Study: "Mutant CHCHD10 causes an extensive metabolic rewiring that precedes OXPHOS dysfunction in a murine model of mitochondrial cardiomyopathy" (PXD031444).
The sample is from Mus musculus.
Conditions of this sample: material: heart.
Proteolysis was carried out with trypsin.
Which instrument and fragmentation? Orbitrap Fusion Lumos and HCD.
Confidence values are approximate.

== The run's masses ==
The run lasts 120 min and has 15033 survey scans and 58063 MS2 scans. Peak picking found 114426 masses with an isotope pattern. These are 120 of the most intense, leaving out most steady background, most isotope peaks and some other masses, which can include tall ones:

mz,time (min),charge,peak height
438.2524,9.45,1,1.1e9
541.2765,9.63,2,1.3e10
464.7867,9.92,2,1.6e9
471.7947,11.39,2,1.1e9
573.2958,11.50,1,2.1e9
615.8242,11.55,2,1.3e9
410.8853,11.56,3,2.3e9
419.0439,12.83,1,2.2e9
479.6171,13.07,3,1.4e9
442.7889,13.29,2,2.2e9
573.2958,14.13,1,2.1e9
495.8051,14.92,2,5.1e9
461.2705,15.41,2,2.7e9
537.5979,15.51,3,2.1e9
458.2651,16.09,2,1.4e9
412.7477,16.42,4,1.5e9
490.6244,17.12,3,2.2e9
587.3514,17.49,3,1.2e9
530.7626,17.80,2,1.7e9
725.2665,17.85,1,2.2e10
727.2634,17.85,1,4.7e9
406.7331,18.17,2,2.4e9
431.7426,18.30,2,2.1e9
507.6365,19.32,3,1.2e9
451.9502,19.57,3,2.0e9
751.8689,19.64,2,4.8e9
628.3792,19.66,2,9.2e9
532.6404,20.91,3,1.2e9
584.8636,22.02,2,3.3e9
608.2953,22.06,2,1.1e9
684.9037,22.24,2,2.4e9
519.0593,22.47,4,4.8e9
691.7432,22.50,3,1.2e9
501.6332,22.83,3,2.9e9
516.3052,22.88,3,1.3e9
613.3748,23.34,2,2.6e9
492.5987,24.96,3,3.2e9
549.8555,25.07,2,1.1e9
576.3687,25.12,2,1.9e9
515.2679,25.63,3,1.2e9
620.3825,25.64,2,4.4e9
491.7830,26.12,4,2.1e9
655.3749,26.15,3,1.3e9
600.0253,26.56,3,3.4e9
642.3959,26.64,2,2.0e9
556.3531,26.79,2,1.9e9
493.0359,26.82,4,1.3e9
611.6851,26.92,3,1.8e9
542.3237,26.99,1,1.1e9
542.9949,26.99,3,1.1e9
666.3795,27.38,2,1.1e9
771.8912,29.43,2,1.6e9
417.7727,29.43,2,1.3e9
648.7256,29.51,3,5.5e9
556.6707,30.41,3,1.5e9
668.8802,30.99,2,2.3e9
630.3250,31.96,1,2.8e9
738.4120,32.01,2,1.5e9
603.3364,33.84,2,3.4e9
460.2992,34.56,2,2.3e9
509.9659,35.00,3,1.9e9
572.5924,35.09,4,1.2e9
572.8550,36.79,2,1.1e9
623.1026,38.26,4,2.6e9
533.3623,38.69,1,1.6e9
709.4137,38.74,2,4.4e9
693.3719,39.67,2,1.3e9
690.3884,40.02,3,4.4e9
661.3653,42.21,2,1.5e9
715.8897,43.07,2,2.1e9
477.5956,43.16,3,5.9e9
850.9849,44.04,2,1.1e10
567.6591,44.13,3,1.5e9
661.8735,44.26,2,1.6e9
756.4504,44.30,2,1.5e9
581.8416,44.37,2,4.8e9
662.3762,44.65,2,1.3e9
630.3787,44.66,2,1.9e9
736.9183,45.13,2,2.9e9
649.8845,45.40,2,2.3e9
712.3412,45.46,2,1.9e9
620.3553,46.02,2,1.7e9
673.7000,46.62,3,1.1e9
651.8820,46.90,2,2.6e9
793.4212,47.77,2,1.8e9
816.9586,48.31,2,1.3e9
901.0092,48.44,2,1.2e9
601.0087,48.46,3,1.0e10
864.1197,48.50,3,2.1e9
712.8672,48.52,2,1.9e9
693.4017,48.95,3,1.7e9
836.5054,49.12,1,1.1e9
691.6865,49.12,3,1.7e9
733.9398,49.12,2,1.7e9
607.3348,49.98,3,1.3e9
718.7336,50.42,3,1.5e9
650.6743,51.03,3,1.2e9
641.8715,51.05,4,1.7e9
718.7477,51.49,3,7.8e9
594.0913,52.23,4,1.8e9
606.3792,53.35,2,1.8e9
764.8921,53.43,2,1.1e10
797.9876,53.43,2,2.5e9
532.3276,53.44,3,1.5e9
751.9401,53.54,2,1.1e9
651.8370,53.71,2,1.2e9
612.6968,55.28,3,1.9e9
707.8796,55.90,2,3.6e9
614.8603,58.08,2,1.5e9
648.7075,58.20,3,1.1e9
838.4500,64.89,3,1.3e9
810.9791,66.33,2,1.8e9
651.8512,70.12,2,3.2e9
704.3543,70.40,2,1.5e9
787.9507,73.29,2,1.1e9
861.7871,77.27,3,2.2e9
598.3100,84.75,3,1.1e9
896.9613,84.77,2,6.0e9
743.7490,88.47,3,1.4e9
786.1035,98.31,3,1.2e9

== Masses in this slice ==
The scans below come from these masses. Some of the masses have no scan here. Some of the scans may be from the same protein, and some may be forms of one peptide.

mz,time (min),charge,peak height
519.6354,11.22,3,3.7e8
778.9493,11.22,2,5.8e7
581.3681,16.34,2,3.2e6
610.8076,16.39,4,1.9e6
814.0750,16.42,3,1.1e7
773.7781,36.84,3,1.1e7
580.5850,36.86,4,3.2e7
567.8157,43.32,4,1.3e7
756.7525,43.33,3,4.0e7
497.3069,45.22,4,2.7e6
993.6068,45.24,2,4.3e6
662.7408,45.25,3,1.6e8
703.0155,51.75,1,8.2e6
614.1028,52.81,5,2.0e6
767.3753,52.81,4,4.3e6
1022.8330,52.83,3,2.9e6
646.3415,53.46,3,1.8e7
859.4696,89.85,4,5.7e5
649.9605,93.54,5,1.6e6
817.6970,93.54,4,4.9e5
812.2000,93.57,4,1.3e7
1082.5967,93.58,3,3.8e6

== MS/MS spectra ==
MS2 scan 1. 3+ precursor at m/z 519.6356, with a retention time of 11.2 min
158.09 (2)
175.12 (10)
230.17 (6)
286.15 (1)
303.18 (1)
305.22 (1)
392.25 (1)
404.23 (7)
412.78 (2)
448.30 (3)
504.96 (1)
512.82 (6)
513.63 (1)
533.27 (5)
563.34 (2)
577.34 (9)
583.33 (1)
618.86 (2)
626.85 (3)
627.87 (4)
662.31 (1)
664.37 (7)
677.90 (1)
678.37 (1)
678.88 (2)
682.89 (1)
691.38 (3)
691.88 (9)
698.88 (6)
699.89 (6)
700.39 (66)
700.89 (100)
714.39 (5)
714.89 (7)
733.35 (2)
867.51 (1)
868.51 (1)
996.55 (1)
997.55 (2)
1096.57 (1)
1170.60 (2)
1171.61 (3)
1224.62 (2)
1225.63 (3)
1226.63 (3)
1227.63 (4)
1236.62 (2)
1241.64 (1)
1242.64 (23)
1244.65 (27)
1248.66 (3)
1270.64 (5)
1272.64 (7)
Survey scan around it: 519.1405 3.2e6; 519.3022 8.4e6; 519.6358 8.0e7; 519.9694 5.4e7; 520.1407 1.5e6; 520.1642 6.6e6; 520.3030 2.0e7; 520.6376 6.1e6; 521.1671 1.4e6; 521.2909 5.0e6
Peak annotations: y1 +R 175.12 | y2 +Q 303.18 | y3 +T 404.23 | y4 +E 533.27 | y5 +E 662.31 | y6 +A 733.35 | y7++ +K(tmtpro) 583.33 | b1 +(tmtpro)-S 392.25 | b2++ +K(tmtpro) 412.78 | b3++ +A 448.30 | b4++ +E 512.82 | b5++ +E 577.34 | b6++ +T 627.87 | y1-NH3 158.09 | y2-NH3 286.15 | b6-H2O++ 618.86 | b7-H2O++ 682.89 | prec-H2O+++ 513.63 | cleaved tag 305.22
Candidates, best first:
1) (tmtpro)-SK(tmtpro)AEETQR | high, 99%
Protein: Myosin-7 (Myh7, Q91Z83)

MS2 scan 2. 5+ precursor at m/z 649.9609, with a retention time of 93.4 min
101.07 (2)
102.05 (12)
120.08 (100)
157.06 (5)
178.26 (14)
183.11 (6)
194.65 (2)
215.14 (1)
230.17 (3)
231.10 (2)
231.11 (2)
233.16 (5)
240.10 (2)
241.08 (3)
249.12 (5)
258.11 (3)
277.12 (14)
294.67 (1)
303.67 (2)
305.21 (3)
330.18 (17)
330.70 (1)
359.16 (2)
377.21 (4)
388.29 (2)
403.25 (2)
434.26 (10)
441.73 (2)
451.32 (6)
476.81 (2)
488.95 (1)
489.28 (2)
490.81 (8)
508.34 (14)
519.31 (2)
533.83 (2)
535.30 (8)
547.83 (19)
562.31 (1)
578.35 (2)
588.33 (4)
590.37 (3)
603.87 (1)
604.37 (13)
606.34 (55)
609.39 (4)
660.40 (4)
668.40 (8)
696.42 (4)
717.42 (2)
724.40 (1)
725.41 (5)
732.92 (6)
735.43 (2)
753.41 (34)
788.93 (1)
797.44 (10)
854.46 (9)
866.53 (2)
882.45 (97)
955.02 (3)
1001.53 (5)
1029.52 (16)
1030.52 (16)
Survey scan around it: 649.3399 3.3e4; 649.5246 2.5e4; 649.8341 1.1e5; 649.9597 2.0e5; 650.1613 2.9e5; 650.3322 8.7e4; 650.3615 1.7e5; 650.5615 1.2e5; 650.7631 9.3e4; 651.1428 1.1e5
Peak annotations: y1 +K(tmtpro) 451.32 | y2 +G 508.34 | y3 +T 609.39 | y4 +S 696.42 | y6 +LG 866.53 | y8++ +EQ 562.31 | b1 +(tmtpro)-E 434.26 | b3++ +NK(tmtpro) 490.81 | b4++ +N 547.83 | b5++ +L 604.37 | b6++ +Q 668.40 | b7++ +E 732.92 | b8++ +E 797.44 | b11++ +ISD 955.02 | y5-H2O 735.43 | y7-NH3++ 489.28 | b7-NH3++ 724.40 | b8-NH3++ 788.93 | Q immonium 101.07 | E immonium 102.05 | cleaved tag 305.21
Candidates, best first:
1) (tmtpro)-ENK(tmtpro)NLQEEISDLTEQLGSTGK(tmtpro) | high, 99%
Protein: Myosin-7 (Myh7, Q91Z83)

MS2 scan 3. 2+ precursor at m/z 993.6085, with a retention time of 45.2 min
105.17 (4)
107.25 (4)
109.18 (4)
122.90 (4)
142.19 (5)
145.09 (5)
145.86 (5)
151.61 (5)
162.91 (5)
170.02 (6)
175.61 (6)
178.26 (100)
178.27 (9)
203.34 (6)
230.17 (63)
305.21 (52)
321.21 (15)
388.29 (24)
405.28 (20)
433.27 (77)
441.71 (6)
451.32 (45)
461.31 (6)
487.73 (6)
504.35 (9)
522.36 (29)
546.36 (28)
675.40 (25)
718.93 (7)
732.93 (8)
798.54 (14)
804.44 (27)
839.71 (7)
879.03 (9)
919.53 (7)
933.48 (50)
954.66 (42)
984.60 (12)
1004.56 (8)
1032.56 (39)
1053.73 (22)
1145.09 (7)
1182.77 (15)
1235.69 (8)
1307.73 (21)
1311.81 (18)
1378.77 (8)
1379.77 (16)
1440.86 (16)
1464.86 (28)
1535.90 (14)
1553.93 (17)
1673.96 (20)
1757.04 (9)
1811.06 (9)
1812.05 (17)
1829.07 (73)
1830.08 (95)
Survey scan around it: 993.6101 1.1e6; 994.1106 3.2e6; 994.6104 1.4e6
Peak annotations: y1 +K(tmtpro) 451.32 | y2 +A 522.36 | y3 +K(tmtpro) 954.66 | y4 +V 1053.73 | y5 +E 1182.77 | y6 +E 1311.81 | y7 +E 1440.86 | y8 +L 1553.93 | b1 +(tmtpro)-Q 433.27 | b2 +L 546.36 | b3 +E 675.40 | b4 +E 804.44 | b5 +E 933.48 | b6 +V 1032.56 | b7 +K(tmtpro) 1464.86 | b7++ 732.93 | b8 +A 1535.90 | y2-H2O 504.35 | a1 405.28 | a6 1004.56 | prec-H2O++ 984.60 | cleaved tag 305.21
Candidates, best first:
1) (tmtpro)-QLEEEVK(tmtpro)AK(tmtpro) | high, 99%
Protein: Myosin-7 (Myh7, Q91Z83) (or a close relative)

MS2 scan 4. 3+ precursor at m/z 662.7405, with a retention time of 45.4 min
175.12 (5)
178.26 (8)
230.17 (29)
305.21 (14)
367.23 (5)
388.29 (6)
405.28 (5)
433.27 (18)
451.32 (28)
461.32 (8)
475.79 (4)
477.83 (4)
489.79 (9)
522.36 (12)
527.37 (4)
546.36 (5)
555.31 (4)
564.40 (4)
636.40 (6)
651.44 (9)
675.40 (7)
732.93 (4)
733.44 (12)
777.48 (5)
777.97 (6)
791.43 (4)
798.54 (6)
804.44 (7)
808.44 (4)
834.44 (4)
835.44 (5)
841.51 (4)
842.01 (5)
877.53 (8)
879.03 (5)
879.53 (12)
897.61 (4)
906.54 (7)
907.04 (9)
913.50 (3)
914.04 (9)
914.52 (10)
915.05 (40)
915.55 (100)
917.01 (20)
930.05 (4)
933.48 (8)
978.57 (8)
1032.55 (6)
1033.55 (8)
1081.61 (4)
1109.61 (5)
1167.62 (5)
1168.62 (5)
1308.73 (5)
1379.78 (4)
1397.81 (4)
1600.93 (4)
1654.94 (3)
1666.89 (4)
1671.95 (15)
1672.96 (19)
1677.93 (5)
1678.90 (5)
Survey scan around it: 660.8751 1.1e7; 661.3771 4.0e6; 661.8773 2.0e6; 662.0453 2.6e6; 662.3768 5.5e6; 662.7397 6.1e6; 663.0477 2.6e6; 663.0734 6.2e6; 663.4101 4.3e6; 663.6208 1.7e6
Same neutral mass as scan 3, in a different charge state and at about the same time. The peaks in common include that scan's b2, b3, b4, b5, b6, b7++, y1 and y2.
Peak annotations: y1 +K(tmtpro) 451.32 | y2 +A 522.36 | y3++ +K(tmtpro) 477.83 | y4++ +V 527.37 | y8++ 777.48 | b1 +(tmtpro)-Q 433.27 | b2 +L 546.36 | b3 +E 675.40 | b4 +E 804.44 | b5 +E 933.48 | b6 +V 1032.55 | b7++ +K(tmtpro) 732.93 | a1 405.28 | cleaved tag 305.21 | y8++ iso1 777.97 | b6 iso1 1033.55
Candidates, best first:
1) (tmtpro)-QLEEEVK(tmtpro)AK(tmtpro) | high, 99%
Protein: Myosin-7 (Myh7, Q91Z83) (or a close relative)

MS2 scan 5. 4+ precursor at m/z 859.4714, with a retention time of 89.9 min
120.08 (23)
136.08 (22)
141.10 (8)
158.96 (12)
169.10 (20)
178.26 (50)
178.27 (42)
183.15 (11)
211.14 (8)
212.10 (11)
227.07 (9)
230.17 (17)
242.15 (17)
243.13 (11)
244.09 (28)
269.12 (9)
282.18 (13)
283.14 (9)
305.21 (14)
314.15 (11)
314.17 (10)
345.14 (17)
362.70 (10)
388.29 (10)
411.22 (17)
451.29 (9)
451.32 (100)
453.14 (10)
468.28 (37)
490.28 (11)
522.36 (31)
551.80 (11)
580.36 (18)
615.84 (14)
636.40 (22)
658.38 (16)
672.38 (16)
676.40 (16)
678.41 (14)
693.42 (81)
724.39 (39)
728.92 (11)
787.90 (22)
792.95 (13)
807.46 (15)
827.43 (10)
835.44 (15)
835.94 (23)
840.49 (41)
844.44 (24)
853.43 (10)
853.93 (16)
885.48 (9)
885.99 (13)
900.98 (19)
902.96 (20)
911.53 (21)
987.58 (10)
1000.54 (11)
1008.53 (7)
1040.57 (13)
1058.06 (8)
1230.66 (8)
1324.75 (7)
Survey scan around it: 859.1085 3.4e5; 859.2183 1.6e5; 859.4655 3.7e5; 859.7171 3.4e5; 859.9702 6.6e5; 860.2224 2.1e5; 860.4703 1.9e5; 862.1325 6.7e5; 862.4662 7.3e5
Peak annotations: y1 +K(tmtpro) 451.32 | y2 +A 522.36 | y3 +N 636.40 | y4 +G 693.42 | y5 +F 840.49 | y6 +A 911.53 | y7 +E 1040.57 | b2 +DQ 244.09 | b3 +T 345.14 | b12++ 787.90 | b13++ +I 844.44 | b14++ +I 900.98 | b16++ +QA 1000.54 | y4-NH3 676.40 | b2-NH3 227.07 | b13-H2O++ 835.44 | b13-NH3++ 835.94 | internal PA-CO 141.10 | internal PA 169.10 | internal NP 212.10 | internal QI 242.15 | internal LE 243.13 | internal PAL 282.18 | internal ANP 283.14 | internal QAN 314.15 | internal ALE 314.17 | internal PALE 411.22 | F immonium 120.08 | cleaved tag 305.21
Candidates, best first:
1) DQTPGK(tmtpro)GTLEDQIIQANPALEAFGNAK(tmtpro) | high, 99%
Protein: Myosin-7 (Myh7, Q91Z83)

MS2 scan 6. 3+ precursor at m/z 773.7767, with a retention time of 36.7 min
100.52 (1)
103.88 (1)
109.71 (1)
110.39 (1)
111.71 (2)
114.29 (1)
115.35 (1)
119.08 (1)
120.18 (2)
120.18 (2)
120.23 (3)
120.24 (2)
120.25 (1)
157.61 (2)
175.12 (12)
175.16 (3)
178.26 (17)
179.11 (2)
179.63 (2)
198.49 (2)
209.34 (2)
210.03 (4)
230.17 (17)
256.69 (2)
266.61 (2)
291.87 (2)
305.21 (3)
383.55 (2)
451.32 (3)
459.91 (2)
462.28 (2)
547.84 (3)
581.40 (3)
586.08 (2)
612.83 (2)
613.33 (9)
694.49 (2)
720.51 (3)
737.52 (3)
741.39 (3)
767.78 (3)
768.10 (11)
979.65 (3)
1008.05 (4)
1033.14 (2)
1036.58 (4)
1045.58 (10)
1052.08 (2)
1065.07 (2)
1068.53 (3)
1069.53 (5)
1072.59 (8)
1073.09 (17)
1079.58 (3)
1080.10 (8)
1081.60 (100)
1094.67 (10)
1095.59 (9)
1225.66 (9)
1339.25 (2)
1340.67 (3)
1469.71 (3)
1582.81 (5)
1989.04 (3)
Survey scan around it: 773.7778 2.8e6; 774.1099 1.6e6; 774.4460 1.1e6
Peak annotations: y1 +R 175.12 | y3 +LK(tmtpro) 720.51 | y7 1225.66 | y7++ 613.33 | y8 +D 1340.67 | y9 +E 1469.71 | y10 +L 1582.81 | b1 +(tmtpro)-K(tmtpro) 737.52 | b3 +LE 979.65 | b4 +D 1094.67 | b4++ 547.84 | y6-NH3 1079.58 | prec-H2O+++ 767.78 | prec-NH3+++ 768.10 | cleaved tag 305.21
Candidates, best first:
1) (tmtpro)-K(tmtpro)LEDEC(cam)SELK(tmtpro)R | high, 99%
Protein: Myosin-7 (Myh7, Q91Z83)

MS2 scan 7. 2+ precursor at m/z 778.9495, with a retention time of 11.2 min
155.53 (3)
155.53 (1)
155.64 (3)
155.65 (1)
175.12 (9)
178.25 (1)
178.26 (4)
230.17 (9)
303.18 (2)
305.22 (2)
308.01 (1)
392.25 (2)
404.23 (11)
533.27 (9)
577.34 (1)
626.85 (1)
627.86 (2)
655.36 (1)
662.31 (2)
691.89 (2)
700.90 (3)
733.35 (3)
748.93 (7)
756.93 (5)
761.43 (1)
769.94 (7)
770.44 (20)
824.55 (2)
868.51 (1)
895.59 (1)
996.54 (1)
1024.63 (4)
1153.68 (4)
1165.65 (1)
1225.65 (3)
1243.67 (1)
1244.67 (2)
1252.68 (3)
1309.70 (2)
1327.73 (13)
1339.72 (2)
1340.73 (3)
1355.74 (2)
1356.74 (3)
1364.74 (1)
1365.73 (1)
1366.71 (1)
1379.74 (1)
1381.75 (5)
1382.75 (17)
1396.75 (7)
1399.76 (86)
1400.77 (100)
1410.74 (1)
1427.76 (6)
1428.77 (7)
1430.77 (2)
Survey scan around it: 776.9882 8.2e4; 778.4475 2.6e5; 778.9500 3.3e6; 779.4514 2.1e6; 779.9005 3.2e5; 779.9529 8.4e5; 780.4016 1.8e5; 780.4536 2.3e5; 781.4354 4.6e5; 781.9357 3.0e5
The same neutral mass as scan 1, at another charge and at about the same time. The peaks in common include scan 1's b5++, b6++, y1, y2, y3, y4, y5 and y6.
Peak annotations: y1 +R 175.12 | y2 +Q 303.18 | y3 +T 404.23 | y4 +E 533.27 | y5 +E 662.31 | y6 +A 733.35 | y7 +K(tmtpro) 1165.65 | b1 +(tmtpro)-S 392.25 | b2 +K(tmtpro) 824.55 | b3 +A 895.59 | b4 +E 1024.63 | b5++ +E 577.34 | b6++ +T 627.86 | b7++ +Q 691.89 | prec-H2O++ 769.94 | prec-NH3++ 770.44 | cleaved tag 305.22
Candidates, best first:
1) (tmtpro)-SK(tmtpro)AEETQR | high, 99%
Protein: Myosin-7 (Myh7, Q91Z83)

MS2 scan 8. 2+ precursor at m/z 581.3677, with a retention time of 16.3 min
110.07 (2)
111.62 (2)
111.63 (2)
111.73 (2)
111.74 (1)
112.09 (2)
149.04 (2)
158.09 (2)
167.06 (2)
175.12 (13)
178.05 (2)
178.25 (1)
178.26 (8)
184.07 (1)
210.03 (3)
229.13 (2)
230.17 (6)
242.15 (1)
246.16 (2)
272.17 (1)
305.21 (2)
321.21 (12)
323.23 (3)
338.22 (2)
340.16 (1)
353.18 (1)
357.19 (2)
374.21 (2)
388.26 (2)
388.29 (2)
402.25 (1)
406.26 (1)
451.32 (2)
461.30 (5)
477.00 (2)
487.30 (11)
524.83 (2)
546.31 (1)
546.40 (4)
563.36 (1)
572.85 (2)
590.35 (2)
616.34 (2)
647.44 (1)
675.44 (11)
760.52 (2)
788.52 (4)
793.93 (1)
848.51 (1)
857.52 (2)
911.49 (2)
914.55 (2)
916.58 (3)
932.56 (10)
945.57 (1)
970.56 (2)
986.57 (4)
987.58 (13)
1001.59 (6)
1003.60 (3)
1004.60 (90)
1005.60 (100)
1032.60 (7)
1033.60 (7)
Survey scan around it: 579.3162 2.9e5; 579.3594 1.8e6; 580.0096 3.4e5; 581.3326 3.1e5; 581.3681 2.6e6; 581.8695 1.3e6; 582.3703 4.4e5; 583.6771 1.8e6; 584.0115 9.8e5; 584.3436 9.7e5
Peak annotations: y1 +R 175.12 | y2 +A 246.16 | y3 +Q 374.21 | y4 +L 487.30 | y5 +E 616.34 | y6++ +K(tmtpro) 524.83 | b2 +IK(tmtpro) 546.40 | b3 +E 675.44 | b4 +L 788.52 | b5 +Q 916.58 | y1-NH3 158.09 | y2-NH3 229.13 | y3-NH3 357.19 | a3 647.44 | a4 760.52 | prec-NH3++ 572.85 | R-NH3 immonium 112.09 | cleaved tag 305.21
Candidates, best first:
1) IK(tmtpro)ELQAR | low, 50%
2) LK(tmtpro)ELQAR | low, 50%
Protein: Myosin-7 (Myh7, Q91Z83) (or a close relative)

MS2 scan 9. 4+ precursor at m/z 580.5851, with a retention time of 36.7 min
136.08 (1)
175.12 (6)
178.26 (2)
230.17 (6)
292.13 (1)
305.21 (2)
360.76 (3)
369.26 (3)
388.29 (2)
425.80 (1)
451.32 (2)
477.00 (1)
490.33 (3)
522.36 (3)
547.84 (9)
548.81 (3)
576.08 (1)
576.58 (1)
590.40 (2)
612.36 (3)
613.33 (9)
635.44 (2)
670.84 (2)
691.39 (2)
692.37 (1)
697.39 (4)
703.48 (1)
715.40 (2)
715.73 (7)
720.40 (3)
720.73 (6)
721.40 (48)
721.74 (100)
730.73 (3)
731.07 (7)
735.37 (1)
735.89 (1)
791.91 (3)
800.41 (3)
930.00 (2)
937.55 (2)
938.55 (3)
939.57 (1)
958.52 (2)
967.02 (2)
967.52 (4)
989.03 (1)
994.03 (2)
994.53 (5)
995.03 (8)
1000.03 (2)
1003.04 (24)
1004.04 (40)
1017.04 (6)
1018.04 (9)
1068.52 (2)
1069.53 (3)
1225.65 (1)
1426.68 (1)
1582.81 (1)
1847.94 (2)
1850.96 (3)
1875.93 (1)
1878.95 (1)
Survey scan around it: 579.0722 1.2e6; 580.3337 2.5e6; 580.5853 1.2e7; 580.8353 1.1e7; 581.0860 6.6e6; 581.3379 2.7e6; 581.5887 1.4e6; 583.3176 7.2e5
The same neutral mass as scan 6, in a different charge state and at about the same time. Shared peaks include scan 6's b4++, y1, y7, y7++ and y10.
Peak annotations: y1 +R 175.12 | y3++ +LK(tmtpro) 360.76 | y6++ +C(cam)SE 548.81 | y7 +E 1225.65 | y7++ 613.33 | y8++ +D 670.84 | y9++ +E 735.37 | y10 +L 1582.81 | y10++ 791.91 | b1++ +(tmtpro)-K(tmtpro) 369.26 | b2++ +L 425.80 | b3++ +E 490.33 | b4++ +D 547.84 | b5++ +E 612.36 | b6++ +C(cam) 692.37 | b7++ +S 735.89 | b8++ +E 800.41 | y2-NH3 590.40 | y3-NH3 703.48 | prec-H2O++++ 576.08 | cleaved tag 305.21
Candidates, best first:
1) (tmtpro)-K(tmtpro)LEDEC(cam)SELK(tmtpro)R | high, 99%
Protein: Myosin-7 (Myh7, Q91Z83)

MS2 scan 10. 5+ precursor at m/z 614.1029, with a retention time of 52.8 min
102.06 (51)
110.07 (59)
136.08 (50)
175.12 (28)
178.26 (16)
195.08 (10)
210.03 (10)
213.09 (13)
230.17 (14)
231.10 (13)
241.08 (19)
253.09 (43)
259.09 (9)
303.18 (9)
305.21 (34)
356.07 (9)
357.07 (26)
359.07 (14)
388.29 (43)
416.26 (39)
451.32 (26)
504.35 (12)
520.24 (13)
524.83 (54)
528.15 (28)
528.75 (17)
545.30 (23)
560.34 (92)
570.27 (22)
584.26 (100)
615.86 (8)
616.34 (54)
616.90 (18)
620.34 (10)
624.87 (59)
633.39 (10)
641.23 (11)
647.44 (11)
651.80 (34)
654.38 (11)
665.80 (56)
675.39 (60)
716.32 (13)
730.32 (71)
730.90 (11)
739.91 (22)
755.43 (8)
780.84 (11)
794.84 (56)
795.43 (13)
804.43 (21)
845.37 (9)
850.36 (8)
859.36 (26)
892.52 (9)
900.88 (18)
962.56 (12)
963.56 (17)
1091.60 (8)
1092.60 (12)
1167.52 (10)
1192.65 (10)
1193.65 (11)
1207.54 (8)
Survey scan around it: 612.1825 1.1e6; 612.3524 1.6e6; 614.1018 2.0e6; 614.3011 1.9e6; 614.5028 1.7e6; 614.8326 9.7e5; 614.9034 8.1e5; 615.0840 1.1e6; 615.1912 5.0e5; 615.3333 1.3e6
Peak annotations: y1 +R 175.12 | y2 +Q 303.18 | y3 +L 416.26 | y4 +E 545.30 | y5 +A 616.34 | y6++ +K(tmtpro) 524.83 | y7++ +A 560.34 | y8++ +E 624.87 | y9++ +T 675.39 | y10++ +E 739.91 | y11++ +E 804.43 | b2 +HD 253.09 | b4 +C(cam)D 528.15 | b5 +L 641.23 | b8++ +LRE 520.24 | b9 +Q 1167.52 | b9++ 584.26 | b10++ +Y 665.80 | b11++ +E 730.32 | b12++ +E 794.84 | b13++ +E 859.36 | y8-H2O++ 615.86 | y10-H2O++ 730.90 | y11-H2O++ 795.43 | b13-H2O++ 850.36 | b14-H2O++ 900.88 | internal ET-H2O 213.09 | internal ET 231.10 | internal EE-H2O 241.08 | internal EE 259.09 | internal AK(tmtpro) 504.35 | internal EAK(tmtpro) 633.39 | E immonium 102.06 | H immonium 110.07 | Y immonium 136.08 | cleaved tag 305.21
Candidates, best first:
1) HDC(cam)DLLREQYEEETEAK(tmtpro)AELQR | high, 99%
Protein: Myosin-7 (Myh7, Q91Z83)

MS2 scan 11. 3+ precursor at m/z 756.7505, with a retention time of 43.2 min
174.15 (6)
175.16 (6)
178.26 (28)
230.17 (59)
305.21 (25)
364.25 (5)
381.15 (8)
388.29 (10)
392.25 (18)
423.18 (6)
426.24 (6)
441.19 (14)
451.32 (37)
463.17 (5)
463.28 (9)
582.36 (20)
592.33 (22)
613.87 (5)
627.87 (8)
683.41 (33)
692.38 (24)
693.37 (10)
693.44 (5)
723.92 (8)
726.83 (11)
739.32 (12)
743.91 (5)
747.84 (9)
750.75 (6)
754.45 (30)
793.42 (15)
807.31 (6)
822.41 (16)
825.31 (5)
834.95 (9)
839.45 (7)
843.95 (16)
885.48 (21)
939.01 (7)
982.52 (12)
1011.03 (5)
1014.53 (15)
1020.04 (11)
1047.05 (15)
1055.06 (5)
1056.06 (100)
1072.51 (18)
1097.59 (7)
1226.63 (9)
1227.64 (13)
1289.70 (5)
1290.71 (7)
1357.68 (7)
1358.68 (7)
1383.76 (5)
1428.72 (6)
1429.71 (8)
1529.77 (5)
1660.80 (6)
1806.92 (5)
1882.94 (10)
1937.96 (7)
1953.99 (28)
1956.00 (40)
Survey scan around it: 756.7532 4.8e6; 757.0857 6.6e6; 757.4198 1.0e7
Peak annotations: y1 +K(tmtpro) 451.32 | y2 +M 582.36 | y3 +T 683.41 | y4 +A 754.45 | y5 +M 885.48 | y6 +E 1014.53 | y7++ +K(tmtpro) 723.92 | y11++ 939.01 | b1 +(tmtpro)-S 392.25 | b2 +A 463.28 | b3 +E 592.33 | b4 +T 693.37 | b5 +E 822.41 | b6++ +K(tmtpro) 627.87 | b7 +E 1383.76 | b7++ 692.38 | b9++ +MA 793.42 | b10++ +T 843.95 | b10-H2O++ 834.95 | a1 364.25 | prec-H2O+++ 750.75 | cleaved tag 305.21
Candidates, best first:
1) (tmtpro)-SAETEK(tmtpro)EMATMK(tmtpro) | high, 99%
Protein: Myosin-7 (Myh7, Q91Z83) (or a close relative)

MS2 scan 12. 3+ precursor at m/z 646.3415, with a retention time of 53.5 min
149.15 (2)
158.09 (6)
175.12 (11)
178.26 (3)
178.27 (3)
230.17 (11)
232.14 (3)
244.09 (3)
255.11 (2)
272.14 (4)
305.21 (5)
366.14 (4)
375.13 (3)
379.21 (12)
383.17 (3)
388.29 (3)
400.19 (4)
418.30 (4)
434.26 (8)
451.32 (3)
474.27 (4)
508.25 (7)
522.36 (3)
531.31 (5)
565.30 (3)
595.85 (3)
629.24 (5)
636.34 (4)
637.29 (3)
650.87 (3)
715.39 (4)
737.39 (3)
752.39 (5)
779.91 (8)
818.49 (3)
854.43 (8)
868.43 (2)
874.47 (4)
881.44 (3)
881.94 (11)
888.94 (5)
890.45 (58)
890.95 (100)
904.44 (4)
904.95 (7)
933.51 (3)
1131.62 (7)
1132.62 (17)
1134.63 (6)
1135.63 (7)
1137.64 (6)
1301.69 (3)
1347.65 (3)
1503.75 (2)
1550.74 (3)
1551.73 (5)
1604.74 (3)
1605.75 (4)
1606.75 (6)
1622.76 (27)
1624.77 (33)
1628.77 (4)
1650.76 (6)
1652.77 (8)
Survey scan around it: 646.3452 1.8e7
Peak annotations: y1 +R 175.12 | y2 +G 232.14 | y3 +F 379.21 | y4 +E 508.25 | y5 +E 637.29 | y8 +TMK(tmtpro) 1301.69 | y10 +MA 1503.75 | y10++ 752.39 | b1 +(tmtpro)-E 434.26 | b2 +M 565.30 | b3 +A 636.34 | b4 +T 737.39 | b5 +M 868.43 | b6++ +K(tmtpro) 650.87 | b7++ +E 715.39 | b8++ +E 779.91 | y1-NH3 158.09 | cleaved tag 305.21
Candidates, best first:
1) (tmtpro)-EMATMK(tmtpro)EEFGR | high, 99%
Protein: Myosin-7 (Myh7, Q91Z83)

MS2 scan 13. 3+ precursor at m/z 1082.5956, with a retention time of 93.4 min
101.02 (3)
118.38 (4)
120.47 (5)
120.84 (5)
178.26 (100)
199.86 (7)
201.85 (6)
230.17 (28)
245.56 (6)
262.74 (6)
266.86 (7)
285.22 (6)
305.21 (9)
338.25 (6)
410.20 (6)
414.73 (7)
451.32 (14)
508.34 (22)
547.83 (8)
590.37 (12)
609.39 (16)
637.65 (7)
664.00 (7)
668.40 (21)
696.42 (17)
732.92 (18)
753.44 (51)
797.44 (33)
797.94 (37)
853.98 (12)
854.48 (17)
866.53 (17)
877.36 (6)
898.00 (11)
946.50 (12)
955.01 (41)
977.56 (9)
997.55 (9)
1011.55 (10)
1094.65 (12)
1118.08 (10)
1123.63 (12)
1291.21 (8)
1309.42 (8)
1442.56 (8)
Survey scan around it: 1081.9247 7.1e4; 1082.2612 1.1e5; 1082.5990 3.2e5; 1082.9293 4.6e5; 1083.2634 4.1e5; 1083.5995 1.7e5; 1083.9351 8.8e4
The same neutral mass as scan 2, at another charge and at about the same time. Recurring here: scan 2's b7++, b8++, b11++, y1, y2, y3, y4 and y6.
Peak annotations: y1 +K(tmtpro) 451.32 | y2 +G 508.34 | y3 +T 609.39 | y4 +S 696.42 | y5 +G 753.44 | y6 +L 866.53 | y8 +EQ 1123.63 | b4 1094.65 | b4++ 547.83 | b6++ +LQ 668.40 | b7++ +E 732.92 | b8++ +E 797.44 | b9++ +I 853.98 | b11++ +SD 955.01 | b12++ +L 1011.55 | y7-NH3 977.56 | b11-NH3++ 946.50 | b14-NH3++ 1118.08 | cleaved tag 305.21 | b8++ iso1 797.94 | b9++ iso1 854.48
Candidates, best first:
1) (tmtpro)-ENK(tmtpro)NLQEEISDLTEQLGSTGK(tmtpro) | high, 99%
Protein: Myosin-7 (Myh7, Q91Z83)

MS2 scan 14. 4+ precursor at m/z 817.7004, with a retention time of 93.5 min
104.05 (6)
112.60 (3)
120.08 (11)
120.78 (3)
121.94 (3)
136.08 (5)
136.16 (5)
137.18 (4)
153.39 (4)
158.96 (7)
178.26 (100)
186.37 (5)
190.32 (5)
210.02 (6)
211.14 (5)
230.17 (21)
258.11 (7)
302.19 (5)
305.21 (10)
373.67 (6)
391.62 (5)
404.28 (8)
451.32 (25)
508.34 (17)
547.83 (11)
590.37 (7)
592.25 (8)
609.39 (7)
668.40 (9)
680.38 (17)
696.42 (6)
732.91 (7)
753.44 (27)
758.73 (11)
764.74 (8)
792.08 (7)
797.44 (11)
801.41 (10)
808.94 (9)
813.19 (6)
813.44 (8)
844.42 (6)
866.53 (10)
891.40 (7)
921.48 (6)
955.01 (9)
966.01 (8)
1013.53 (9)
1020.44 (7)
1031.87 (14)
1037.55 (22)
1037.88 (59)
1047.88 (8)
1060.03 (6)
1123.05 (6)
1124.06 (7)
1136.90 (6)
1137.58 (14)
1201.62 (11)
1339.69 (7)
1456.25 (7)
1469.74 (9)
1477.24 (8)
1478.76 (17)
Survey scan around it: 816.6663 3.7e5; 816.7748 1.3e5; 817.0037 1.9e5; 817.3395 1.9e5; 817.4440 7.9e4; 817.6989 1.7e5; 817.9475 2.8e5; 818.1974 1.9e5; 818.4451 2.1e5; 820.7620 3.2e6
Against scan 2, the neutral mass is about 22.00 Da heavier. Recurring here: scan 2's b7++, b8++, b11++, y1, y2, y3, y4 and y6.
Peak annotations: y1 +K(tmtpro) 451.32 | y2 +G 508.34 | y3 +T 609.39 | y4 +S 696.42 | y5 +G 753.44 | y6 +L 866.53 | y10++ 680.38 | b4++ 547.83 | b6++ +LQ 668.40 | b7++ +E 732.91 | b8++ +E 797.44 | b11++ +ISD 955.01 | b14++ +LTE(na) 1137.58 | b15++ +Q 1201.62 | prec-H2O++++ 813.19 | prec-NH3++++ 813.44 | cleaved tag 305.21
Candidates, best first:
1) (tmtpro)-ENK(tmtpro)NLQEEISDLTEQLGSTGK(tmtpro) with a sodium ion in place of a proton (+21.982 Da) (unlocalised) | fairly high, 90%
Protein: Myosin-7 (Myh7, Q91Z83)

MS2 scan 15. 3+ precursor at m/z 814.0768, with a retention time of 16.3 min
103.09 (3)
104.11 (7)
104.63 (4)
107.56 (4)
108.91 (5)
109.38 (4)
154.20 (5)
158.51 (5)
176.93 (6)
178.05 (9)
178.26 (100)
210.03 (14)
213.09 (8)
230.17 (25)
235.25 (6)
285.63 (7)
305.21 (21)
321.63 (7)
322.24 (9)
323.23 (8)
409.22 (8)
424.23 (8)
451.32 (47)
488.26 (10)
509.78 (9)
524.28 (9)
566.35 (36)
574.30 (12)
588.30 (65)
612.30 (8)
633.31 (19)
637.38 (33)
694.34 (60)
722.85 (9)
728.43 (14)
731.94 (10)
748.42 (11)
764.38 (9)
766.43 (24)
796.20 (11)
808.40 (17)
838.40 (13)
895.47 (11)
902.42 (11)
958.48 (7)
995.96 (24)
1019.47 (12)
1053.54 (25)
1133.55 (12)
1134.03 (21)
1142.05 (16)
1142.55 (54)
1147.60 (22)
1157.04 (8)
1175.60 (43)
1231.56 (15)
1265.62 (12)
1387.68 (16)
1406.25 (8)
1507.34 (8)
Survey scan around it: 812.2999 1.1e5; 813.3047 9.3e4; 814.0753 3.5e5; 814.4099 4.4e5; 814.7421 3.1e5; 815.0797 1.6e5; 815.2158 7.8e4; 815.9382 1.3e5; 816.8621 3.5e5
Peak annotations: y1 +K(tmtpro) 451.32 | y2 +D 566.35 | y3 +A 637.38 | y4 +E 766.43 | y5 +E 895.47 | y7 +GT 1053.54 | y9 +PD 1265.62 | y9++ 633.31 | b4++ 424.23 | b5++ +Q 488.26 | b7 +AE 1175.60 | b7++ 588.30 | b9 +PD 1387.68 | b9++ 694.34 | b10++ +G 722.85 | b13++ +TEE 902.42 | y4-H2O 748.42 | y15-NH3++ 995.96 | b11-H2O++ 764.38 | a7 1147.60 | prec-NH3+++ 808.40 | internal PD 213.09 | cleaved tag 305.21
Candidates, best first:
1) (tmtpro)-QREEQAEPDGTEEADK(tmtpro) | high, 98%
Protein: Myosin-7 (Myh7, Q91Z83)

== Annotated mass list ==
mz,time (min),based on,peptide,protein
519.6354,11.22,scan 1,(tmtpro)-SK(tmtpro)AEETQR,Myh7
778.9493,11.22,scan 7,(tmtpro)-SK(tmtpro)AEETQR,Myh7
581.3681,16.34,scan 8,IK(tmtpro)ELQAR (I or L uncertain),Myh7 (or a close relative)
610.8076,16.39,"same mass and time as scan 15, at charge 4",(tmtpro)-QREEQAEPDGTEEADK(tmtpro),Myh7
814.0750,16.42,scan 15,(tmtpro)-QREEQAEPDGTEEADK(tmtpro),Myh7
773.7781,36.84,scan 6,(tmtpro)-K(tmtpro)LEDEC(cam)SELK(tmtpro)R,Myh7
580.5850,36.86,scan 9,(tmtpro)-K(tmtpro)LEDEC(cam)SELK(tmtpro)R,Myh7
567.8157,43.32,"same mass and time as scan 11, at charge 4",(tmtpro)-SAETEK(tmtpro)EMATMK(tmtpro),Myh7 (or a close relative)
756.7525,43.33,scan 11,(tmtpro)-SAETEK(tmtpro)EMATMK(tmtpro),Myh7 (or a close relative)
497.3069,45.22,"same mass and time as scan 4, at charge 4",(tmtpro)-QLEEEVK(tmtpro)AK(tmtpro),Myh7 (or a close relative)
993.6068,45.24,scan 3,(tmtpro)-QLEEEVK(tmtpro)AK(tmtpro),Myh7 (or a close relative)
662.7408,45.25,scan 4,(tmtpro)-QLEEEVK(tmtpro)AK(tmtpro),Myh7 (or a close relative)
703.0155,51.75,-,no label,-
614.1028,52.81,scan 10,HDC(cam)DLLREQYEEETEAK(tmtpro)AELQR,Myh7
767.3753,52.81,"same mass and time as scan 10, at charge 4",HDC(cam)DLLREQYEEETEAK(tmtpro)AELQR,Myh7
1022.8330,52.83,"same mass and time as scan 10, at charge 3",HDC(cam)DLLREQYEEETEAK(tmtpro)AELQR,Myh7
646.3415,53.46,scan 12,(tmtpro)-EMATMK(tmtpro)EEFGR,Myh7
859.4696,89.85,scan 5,DQTPGK(tmtpro)GTLEDQIIQANPALEAFGNAK(tmtpro),Myh7
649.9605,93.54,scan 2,(tmtpro)-ENK(tmtpro)NLQEEISDLTEQLGSTGK(tmtpro),Myh7
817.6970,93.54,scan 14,(tmtpro)-ENK(tmtpro)NLQEEISDLTEQLGSTGK(tmtpro) + a sodium ion in place of a proton (+21.982 Da) (site open),Myh7
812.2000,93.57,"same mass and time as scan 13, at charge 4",(tmtpro)-ENK(tmtpro)NLQEEISDLTEQLGSTGK(tmtpro),Myh7
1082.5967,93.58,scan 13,(tmtpro)-ENK(tmtpro)NLQEEISDLTEQLGSTGK(tmtpro),Myh7

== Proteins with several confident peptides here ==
- Scans 1, 2, 3, 4, 5, 6, 7, 8, 9, 10, 11, 12, 13, 14 and 15: 10 peptides of Myosin-7 (Myh7, Q91Z83). These scans cover residues 208-234, 368-383, 842-858, 942-952, 1108-1114, 1261-1268, 1318-1326, 1338-1359 and 1501-1521 of its 1935 residues. 3 of the peptides could also come from a close relative.